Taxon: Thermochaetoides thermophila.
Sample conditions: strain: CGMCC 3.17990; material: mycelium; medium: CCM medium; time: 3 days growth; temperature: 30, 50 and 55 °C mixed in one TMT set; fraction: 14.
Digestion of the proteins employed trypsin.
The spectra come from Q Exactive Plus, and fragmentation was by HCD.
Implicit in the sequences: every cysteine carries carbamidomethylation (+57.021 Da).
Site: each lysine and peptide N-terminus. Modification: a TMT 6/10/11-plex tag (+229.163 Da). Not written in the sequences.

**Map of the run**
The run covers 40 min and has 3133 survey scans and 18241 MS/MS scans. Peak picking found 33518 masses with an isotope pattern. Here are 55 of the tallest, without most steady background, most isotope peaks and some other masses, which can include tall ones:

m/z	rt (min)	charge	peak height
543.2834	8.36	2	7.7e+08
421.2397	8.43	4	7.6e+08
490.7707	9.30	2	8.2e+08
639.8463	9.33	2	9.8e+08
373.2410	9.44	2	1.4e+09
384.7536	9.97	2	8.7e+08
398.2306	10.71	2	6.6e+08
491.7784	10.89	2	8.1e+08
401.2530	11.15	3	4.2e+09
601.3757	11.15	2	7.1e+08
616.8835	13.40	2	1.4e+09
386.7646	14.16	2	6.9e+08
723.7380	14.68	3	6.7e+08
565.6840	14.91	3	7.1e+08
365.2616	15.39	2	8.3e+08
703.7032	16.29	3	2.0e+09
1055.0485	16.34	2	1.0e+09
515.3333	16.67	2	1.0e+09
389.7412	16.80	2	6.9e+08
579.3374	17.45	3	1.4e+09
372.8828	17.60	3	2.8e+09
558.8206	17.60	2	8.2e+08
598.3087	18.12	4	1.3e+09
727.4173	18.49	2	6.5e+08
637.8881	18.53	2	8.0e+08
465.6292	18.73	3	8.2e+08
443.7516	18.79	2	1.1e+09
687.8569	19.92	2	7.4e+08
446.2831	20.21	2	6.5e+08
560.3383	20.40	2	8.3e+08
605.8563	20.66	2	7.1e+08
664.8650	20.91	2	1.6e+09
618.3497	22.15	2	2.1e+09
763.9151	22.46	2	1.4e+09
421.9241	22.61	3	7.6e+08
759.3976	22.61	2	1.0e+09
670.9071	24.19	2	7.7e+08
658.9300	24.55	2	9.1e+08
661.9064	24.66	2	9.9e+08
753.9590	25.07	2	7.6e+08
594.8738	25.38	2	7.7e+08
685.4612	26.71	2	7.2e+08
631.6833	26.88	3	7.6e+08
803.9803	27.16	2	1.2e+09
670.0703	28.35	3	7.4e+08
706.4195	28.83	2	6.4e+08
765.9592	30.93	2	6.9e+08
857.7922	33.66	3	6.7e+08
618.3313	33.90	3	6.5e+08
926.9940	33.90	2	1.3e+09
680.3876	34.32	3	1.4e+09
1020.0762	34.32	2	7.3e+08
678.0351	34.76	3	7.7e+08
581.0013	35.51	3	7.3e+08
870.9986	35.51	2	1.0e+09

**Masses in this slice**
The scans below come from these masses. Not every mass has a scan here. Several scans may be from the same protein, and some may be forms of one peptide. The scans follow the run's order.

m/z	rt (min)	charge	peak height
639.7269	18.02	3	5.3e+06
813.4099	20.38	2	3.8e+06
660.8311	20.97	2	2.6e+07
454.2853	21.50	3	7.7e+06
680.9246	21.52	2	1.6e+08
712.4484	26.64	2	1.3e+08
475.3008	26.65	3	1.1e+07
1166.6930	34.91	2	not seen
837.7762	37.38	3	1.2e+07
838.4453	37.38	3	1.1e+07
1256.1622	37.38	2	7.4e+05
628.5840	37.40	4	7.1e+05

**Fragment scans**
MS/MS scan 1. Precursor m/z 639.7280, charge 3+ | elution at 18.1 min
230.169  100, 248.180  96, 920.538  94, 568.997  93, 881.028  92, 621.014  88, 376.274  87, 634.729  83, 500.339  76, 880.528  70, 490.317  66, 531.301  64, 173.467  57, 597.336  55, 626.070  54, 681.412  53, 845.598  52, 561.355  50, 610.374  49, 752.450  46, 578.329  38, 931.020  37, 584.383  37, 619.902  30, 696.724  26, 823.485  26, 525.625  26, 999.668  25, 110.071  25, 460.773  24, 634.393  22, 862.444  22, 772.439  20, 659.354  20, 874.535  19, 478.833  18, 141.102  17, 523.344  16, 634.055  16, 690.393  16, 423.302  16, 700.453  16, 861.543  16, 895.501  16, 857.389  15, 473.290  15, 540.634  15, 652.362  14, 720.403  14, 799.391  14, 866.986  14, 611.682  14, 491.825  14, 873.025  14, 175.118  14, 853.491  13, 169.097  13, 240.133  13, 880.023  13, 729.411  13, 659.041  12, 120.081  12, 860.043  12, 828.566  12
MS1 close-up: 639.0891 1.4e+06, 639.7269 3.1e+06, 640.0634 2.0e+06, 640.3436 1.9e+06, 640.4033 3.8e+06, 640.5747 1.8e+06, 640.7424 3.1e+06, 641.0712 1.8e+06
Peaks accounted for:
- 230.169: whole tag
- 376.274: y1
- 634.055: precursor-NH3+++
- 634.393: precursor-NH3+++ iso1
- 729.411: b6
Rank 1: SAAAQAVENIKK
Est. probability: 0.60
Protein: Uncharacterized protein (CTHT_0031770, G0S4V1, Chaetomium thermophilum), if the peptide is right

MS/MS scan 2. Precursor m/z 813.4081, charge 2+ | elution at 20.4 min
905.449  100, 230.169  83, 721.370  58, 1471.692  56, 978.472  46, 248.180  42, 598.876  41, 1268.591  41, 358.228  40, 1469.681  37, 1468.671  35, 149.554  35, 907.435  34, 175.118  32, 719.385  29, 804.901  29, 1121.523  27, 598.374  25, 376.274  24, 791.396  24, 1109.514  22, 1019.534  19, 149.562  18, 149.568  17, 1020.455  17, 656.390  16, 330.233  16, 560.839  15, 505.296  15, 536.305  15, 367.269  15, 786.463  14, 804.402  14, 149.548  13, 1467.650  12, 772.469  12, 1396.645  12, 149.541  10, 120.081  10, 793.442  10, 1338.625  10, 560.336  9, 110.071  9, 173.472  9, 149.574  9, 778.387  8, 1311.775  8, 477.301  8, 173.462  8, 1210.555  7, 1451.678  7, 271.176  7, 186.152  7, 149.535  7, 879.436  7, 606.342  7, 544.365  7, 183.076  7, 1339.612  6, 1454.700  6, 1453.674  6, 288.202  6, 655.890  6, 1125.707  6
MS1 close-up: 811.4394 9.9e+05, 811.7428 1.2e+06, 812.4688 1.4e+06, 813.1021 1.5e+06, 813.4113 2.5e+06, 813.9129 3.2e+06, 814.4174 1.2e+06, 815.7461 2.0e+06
Peaks accounted for:
- 120.081: imm(F)
- 175.118: y1
- 230.169: whole tag
- 271.176: y2-NH3
- 288.202: y2
- 330.233: a1
- 358.228: b1
- 477.301: a2
- 505.296: b2
- 606.342: b3
- 719.385: y6
- 721.370: b4
- 778.387: b5
- 804.402: precursor-H2O++
- 804.901: precursor-NH3++
- 879.436: a6
- 905.449: y8
- 907.435: b6
- 978.472: b7
- 1109.514: b8
- 1121.523: y10
- 1210.555: b9
- 1268.591: y11
- 1338.625: b10
Rank 1: QFTDGEAMTQLR
Est. probability: 0.99
Protein: Mediator complex subunit 15 KIX domain-containing protein (CTHT_0070460, G0SHL5, Chaetomium thermophilum)

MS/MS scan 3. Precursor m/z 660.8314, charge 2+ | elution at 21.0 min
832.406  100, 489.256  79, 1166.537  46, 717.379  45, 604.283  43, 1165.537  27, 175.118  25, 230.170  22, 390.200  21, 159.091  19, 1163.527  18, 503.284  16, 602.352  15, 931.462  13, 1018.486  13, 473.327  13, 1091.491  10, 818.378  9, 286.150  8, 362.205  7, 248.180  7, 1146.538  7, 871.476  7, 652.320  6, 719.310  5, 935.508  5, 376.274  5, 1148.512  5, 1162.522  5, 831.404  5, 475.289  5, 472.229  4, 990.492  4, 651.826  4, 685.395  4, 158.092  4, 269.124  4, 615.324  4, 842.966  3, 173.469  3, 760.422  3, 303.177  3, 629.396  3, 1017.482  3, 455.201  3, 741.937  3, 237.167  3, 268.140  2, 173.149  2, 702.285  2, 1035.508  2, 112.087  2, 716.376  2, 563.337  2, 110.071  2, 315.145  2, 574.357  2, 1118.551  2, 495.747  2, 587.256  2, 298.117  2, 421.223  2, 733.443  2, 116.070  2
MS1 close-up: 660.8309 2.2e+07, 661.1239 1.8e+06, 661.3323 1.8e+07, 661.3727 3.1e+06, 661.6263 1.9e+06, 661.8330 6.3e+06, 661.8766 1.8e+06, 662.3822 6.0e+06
Peaks accounted for:
- 112.087: imm(R-NH3)
- 158.092: y1-NH3
- 159.091: imm(W)
- 175.118: y1
- 230.170: whole tag
- 286.150: y2-NH3
- 303.177: y2
- 315.145: int. WQ
- 362.205: a1
- 390.200: b1
- 472.229: y3-NH3
- 475.289: a2
- 489.256: y3
- 503.284: b2
- 574.357: a3
- 587.256: y4-NH3
- 602.352: b3
- 604.283: y4
- 651.826: precursor-H2O++
- 652.320: precursor-NH3++
- 702.285: y5-NH3
- 717.379: b4
- 719.310: y5
- 818.378: y6
- 832.406: b5
- 931.462: y7
- 990.492: a6
- 1018.486: b6
- 1118.551: a7
- 1146.538: b7
Rank 1: CLVDDWQR
Est. probability: 0.99
Protein: K Homology domain-containing protein (CTHT_0025510, G0S5Z9, Chaetomium thermophilum)

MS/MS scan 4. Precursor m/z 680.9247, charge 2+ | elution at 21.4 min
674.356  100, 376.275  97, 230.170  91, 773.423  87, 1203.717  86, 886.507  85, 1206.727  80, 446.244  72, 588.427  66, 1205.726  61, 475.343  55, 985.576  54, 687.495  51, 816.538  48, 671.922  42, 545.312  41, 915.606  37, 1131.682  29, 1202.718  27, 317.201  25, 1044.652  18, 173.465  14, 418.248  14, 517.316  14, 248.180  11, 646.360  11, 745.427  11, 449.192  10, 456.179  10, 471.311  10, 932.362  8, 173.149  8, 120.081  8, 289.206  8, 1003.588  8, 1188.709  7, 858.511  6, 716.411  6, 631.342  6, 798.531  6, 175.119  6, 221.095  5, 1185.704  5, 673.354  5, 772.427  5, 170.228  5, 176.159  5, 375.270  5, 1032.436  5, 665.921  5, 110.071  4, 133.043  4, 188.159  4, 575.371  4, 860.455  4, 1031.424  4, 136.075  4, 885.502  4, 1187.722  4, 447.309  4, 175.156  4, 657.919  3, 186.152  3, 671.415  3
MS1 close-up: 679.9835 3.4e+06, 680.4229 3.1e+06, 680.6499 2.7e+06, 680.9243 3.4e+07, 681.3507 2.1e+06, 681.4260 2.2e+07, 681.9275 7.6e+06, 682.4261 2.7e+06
Peaks accounted for:
- 230.170: whole tag
- 289.206: a1
- 317.201: b1
- 376.275: y1
- 418.248: a2
- 446.244: b2
- 475.343: y2
- 517.316: a3
- 545.312: b3
- 588.427: y3
- 646.360: a4
- 671.922: precursor-H2O++
- 674.356: b4
- 687.495: y4
- 745.427: a5
- 773.423: b5
- 798.531: y5-H2O
- 816.538: y5
- 858.511: a6
- 886.507: b6
- 915.606: y6
- 985.576: b7
- 1044.652: y7
Rank 1: SEVEVLVK
Est. probability: 0.99
Protein: Putative proteasome protein (CTHT_0010260, G0S0J7, Chaetomium thermophilum)

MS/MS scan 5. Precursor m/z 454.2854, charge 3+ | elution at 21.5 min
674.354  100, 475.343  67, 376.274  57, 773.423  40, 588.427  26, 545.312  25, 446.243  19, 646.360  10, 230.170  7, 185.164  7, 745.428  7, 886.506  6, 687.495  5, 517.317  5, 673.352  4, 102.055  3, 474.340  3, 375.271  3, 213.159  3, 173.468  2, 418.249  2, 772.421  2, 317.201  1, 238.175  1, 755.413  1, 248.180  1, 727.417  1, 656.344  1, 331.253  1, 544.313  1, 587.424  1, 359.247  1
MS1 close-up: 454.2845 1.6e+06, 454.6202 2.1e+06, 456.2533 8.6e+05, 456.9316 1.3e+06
The same neutral mass as scan 4, at another charge and at about the same time. Recurring here: scan 4's b3, b4, b5, b6, y1, y2, y3 and y4.
Peaks accounted for:
- 102.055: imm(E)
- 185.164: int. VL-CO
- 213.159: int. VL
- 230.170: whole tag
- 238.175: y2++
- 317.201: b1
- 359.247: y1-NH3
- 376.274: y1
- 418.249: a2
- 446.243: b2
- 475.343: y2
- 517.317: a3
- 545.312: b3
- 588.427: y3
- 646.360: a4
- 656.344: b4-H2O
- 674.354: b4
- 687.495: y4
- 745.428: a5
- 755.413: b5-H2O
- 773.423: b5
- 886.506: b6
Rank 1: SEVEVLVK
Est. probability: 0.99
Protein: Putative proteasome protein (CTHT_0010260, G0S0J7, Chaetomium thermophilum)

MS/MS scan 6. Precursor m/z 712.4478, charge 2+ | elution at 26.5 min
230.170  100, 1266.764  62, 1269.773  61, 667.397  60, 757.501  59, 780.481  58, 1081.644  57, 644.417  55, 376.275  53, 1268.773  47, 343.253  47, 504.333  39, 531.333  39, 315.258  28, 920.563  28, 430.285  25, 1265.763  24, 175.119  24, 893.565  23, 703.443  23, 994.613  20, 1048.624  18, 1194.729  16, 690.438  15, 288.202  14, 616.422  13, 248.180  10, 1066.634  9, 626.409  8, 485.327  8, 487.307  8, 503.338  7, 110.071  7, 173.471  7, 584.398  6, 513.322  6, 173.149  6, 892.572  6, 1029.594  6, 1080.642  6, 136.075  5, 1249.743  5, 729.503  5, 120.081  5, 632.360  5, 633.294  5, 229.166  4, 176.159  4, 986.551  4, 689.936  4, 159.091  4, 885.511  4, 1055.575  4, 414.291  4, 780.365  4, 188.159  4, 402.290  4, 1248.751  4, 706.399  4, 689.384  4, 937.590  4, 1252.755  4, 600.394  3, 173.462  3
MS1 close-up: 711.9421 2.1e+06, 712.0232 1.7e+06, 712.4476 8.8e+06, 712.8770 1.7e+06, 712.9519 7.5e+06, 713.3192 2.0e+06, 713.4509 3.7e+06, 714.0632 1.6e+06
Peaks accounted for:
- 136.075: imm(Y)
- 230.170: whole tag
- 315.258: a1
- 343.253: b1
- 376.275: y1
- 402.290: a2
- 430.285: b2
- 487.307: y2-NH3
- 503.338: a3
- 504.333: y2
- 513.322: b3-H2O
- 531.333: b3
- 616.422: a4
- 626.409: b4-H2O
- 644.417: b4
- 667.397: y3
- 703.443: precursor-H2O++
- 729.503: a5
- 757.501: b5
- 780.481: y4
- 892.572: a6
- 893.565: y5
- 920.563: b6
- 994.613: y6
- 1048.624: b7
- 1081.644: y7
Rank 1: LSTILYQK
Est. probability: 0.99
Protein: Putative proteasome protein (CTHT_0010260, G0S0J7, Chaetomium thermophilum)

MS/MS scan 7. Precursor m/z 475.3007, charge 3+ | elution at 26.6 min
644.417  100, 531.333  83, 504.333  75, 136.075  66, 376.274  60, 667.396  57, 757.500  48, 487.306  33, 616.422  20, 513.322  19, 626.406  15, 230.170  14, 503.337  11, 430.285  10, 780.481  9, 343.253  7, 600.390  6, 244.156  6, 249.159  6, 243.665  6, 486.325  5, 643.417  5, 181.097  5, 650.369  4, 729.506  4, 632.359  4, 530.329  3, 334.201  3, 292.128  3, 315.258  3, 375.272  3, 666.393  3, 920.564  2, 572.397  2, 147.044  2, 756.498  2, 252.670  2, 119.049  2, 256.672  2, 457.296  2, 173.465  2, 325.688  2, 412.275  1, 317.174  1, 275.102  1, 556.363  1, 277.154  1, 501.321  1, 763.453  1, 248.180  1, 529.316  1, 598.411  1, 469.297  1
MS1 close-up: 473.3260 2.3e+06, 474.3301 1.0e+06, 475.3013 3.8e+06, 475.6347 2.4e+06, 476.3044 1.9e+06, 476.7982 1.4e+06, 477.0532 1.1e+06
Same neutral mass as scan 6, in a different charge state and at about the same time. Recurring here: that scan's b3, b4, b5, b6, y1, y2, y3 and y4.
Peaks accounted for:
- 136.075: imm(Y)
- 230.170: whole tag
- 244.156: y2-NH3++
- 249.159: int. LY-CO
- 252.670: y2++
- 277.154: int. LY
- 292.128: int. YQ
- 315.258: a1
- 325.688: y3-NH3++
- 334.201: y3++
- 343.253: b1
- 376.274: y1
- 412.275: b2-H2O
- 430.285: b2
- 469.297: precursor-H2O+++
- 486.325: y2-H2O
- 487.306: y2-NH3
- 503.337: a3
- 504.333: y2
- 513.322: b3-H2O
- 531.333: b3
- 616.422: a4
- 626.406: b4-H2O
- 644.417: b4
- 650.369: y3-NH3
- 667.396: y3
- 729.506: a5
- 757.500: b5
- 763.453: y4-NH3
- 780.481: y4
- 920.564: b6
Rank 1: LSTILYQK
Est. probability: 0.99
Protein: Putative proteasome protein (CTHT_0010260, G0S0J7, Chaetomium thermophilum)

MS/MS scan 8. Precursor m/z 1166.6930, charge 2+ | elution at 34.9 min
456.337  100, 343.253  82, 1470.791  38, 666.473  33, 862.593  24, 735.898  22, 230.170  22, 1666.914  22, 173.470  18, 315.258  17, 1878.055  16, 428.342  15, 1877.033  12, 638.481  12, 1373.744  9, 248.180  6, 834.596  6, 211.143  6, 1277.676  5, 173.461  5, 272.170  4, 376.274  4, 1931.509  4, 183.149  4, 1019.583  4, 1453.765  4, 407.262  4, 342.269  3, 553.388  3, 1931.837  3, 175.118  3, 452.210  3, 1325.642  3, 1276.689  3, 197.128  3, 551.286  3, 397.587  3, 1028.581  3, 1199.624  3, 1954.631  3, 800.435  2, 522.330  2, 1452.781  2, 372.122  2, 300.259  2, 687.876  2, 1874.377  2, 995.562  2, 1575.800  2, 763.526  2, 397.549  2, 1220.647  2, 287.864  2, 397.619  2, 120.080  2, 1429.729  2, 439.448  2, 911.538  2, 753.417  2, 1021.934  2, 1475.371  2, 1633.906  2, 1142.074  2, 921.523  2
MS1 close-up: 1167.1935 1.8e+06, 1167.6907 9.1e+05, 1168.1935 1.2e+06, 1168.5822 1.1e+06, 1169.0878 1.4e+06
Peaks accounted for: -
Rank 1: no reliable match

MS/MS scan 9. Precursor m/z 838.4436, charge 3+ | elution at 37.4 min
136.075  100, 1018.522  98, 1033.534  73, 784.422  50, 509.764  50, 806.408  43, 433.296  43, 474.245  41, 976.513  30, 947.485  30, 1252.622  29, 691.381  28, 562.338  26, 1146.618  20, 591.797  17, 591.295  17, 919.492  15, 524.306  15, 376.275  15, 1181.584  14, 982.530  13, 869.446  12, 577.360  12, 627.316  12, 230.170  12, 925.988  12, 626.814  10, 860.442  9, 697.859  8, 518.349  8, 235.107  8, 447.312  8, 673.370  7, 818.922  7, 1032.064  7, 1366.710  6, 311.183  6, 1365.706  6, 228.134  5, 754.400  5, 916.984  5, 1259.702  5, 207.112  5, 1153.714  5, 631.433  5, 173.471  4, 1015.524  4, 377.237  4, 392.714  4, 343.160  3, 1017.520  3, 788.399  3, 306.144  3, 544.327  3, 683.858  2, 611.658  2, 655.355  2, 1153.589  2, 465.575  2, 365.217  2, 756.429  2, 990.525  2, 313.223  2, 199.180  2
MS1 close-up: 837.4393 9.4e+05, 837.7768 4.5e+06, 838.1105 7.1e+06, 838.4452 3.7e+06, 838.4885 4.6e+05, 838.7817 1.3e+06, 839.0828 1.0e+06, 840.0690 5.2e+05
Peaks accounted for:
- 136.075: imm(Y)
- 207.112: int. YA-CO
- 228.134: int. LGG
- 230.170: whole tag
- 235.107: int. YA
- 306.144: int. AYA
- 343.160: int. GGLD
- 376.275: y1
- 377.237: b1
- 433.296: y2
- 524.306: b2
- 544.327: y3-H2O
- 562.338: y3
- 673.370: y4-H2O
- 691.381: y4
- 756.429: a4
- 784.422: b4
- 788.399: y5-H2O
- 806.408: y5
- 919.492: y6
- 947.485: b5
- 976.513: y7
- 990.525: a6
- 1015.524: y8-H2O
- 1018.522: b6
- 1033.534: y8
- 1146.618: y9
- 1153.589: a7
- 1181.584: b7
- 1252.622: b8
- 1259.702: y10
- 1365.706: b9
- 1366.710: b9 iso1
Rank 1: FFPYYAYAILGGLDEEGK with an M+2 precursor
Est. probability: 0.99
Protein: Putative proteasome protein (CTHT_0010260, G0S0J7, Chaetomium thermophilum)

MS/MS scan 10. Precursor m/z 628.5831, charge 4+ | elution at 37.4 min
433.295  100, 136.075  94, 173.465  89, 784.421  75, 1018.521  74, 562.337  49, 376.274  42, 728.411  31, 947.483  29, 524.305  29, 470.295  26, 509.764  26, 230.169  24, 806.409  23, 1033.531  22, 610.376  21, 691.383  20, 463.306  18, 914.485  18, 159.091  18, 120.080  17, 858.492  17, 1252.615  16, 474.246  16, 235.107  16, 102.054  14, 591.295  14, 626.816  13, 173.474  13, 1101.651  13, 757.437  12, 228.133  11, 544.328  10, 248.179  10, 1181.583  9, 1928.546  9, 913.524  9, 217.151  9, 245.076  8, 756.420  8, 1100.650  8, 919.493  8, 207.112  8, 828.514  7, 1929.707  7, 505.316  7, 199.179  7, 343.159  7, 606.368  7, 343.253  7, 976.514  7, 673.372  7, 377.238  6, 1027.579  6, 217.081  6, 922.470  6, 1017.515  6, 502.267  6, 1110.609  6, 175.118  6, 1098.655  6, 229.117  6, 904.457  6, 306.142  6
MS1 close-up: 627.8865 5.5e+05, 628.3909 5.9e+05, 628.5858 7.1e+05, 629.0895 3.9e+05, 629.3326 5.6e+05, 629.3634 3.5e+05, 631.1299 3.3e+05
Peaks accounted for:
- 102.054: imm(E)
- 120.080: imm(F)
- 136.075: imm(Y)
- 207.112: int. YA-CO
- 217.081: int. DE-CO
- 217.151: y2++
- 228.133: int. LGG
- 229.117: int. LD
- 230.169: whole tag
- 235.107: int. YA
- 245.076: int. DE
- 306.142: int. AYA
- 343.159: int. GGLD
- 376.274: y1
- 377.238: b1
- 433.295: y2
- 524.305: b2
- 544.328: y3-H2O
- 562.337: y3
- 673.372: y4-H2O
- 691.383: y4
- 784.421: b4
- 806.409: y5
- 919.493: y6
- 947.483: b5
- 976.514: y7
- 1018.521: b6
- 1033.531: y8
- 1181.583: b7
- 1252.615: b8
Rank 1: FFPYYAYAILGGLDEEGK
Est. probability: 0.99
Protein: Putative proteasome protein (CTHT_0010260, G0S0J7, Chaetomium thermophilum)
Probably mixed in: GVLNDWITFFSK (3+, m/z 629.02): y2 463.306, y3 610.376, b5 728.411, y5 858.492, b6 914.485, b7 1027.579

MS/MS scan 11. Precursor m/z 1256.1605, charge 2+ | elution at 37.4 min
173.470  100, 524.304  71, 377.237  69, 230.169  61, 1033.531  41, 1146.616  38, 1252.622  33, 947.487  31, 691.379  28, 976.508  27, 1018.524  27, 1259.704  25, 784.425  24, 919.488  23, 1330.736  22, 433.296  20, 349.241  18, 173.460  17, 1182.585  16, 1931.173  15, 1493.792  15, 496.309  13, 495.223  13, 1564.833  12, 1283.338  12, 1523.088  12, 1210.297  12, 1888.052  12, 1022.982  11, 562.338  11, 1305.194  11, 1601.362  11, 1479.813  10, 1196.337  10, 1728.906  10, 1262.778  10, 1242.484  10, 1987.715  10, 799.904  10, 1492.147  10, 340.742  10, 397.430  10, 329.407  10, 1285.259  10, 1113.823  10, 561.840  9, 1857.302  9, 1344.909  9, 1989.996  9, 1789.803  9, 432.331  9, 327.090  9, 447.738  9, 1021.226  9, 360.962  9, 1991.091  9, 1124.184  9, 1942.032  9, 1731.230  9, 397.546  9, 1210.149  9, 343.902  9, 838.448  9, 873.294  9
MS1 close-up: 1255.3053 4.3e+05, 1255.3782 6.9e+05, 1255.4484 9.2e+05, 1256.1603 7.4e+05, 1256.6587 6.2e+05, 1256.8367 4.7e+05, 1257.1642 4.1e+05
The same neutral mass as scan 10, at another charge and at about the same time. Shared peaks include that scan's b6, b8, y2, y3, y4, y6, y7 and y8.
Peaks accounted for:
- 230.169: whole tag
- 349.241: a1
- 377.237: b1
- 433.296: y2
- 495.223: int. PYYA
- 496.309: a2
- 524.304: b2
- 562.338: y3
- 691.379: y4
- 784.425: b4
- 919.488: y6
- 947.487: b5
- 976.508: y7
- 1018.524: b6
- 1033.531: y8
- 1146.616: y9
- 1252.622: b8
- 1259.704: y10
- 1330.736: y11
- 1493.792: y12
- 1564.833: y13
Rank 1: FFPYYAYAILGGLDEEGK
Est. probability: 0.99
Protein: Putative proteasome protein (CTHT_0010260, G0S0J7, Chaetomium thermophilum)

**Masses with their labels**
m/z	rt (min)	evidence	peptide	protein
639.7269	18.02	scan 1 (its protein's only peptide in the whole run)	SAAAQAVENIKK (uncertain)	Uncharacterized protein (G0S4V1), if the peptide is right (rests on one peptide)
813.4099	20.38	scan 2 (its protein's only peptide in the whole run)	QFTDGEAMTQLR	Mediator complex subunit 15 KIX domain-containing protein (G0SHL5) (rests on one peptide)
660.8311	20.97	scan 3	CLVDDWQR	K Homology domain-containing protein (G0S5Z9)
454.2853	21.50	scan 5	SEVEVLVK	Putative proteasome protein (G0S0J7)
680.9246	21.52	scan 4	SEVEVLVK	Putative proteasome protein (G0S0J7)
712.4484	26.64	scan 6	LSTILYQK	Putative proteasome protein (G0S0J7)
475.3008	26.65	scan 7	LSTILYQK	Putative proteasome protein (G0S0J7)
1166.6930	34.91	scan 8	unassigned	-
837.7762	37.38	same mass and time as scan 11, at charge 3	FFPYYAYAILGGLDEEGK	Putative proteasome protein (G0S0J7)
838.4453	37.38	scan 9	FFPYYAYAILGGLDEEGK with an M+2 precursor	Putative proteasome protein (G0S0J7)
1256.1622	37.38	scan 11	FFPYYAYAILGGLDEEGK	Putative proteasome protein (G0S0J7)
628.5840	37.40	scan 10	FFPYYAYAILGGLDEEGK	Putative proteasome protein (G0S0J7)

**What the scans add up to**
- Scans 4, 5, 6, 7, 9, 10 and 11: 3 peptides of Putative proteasome protein (CTHT_0010260, G0S0J7, Chaetomium thermophilum). These scans cover residues 133-140, 142-159 and 221-228 of its 265 residues.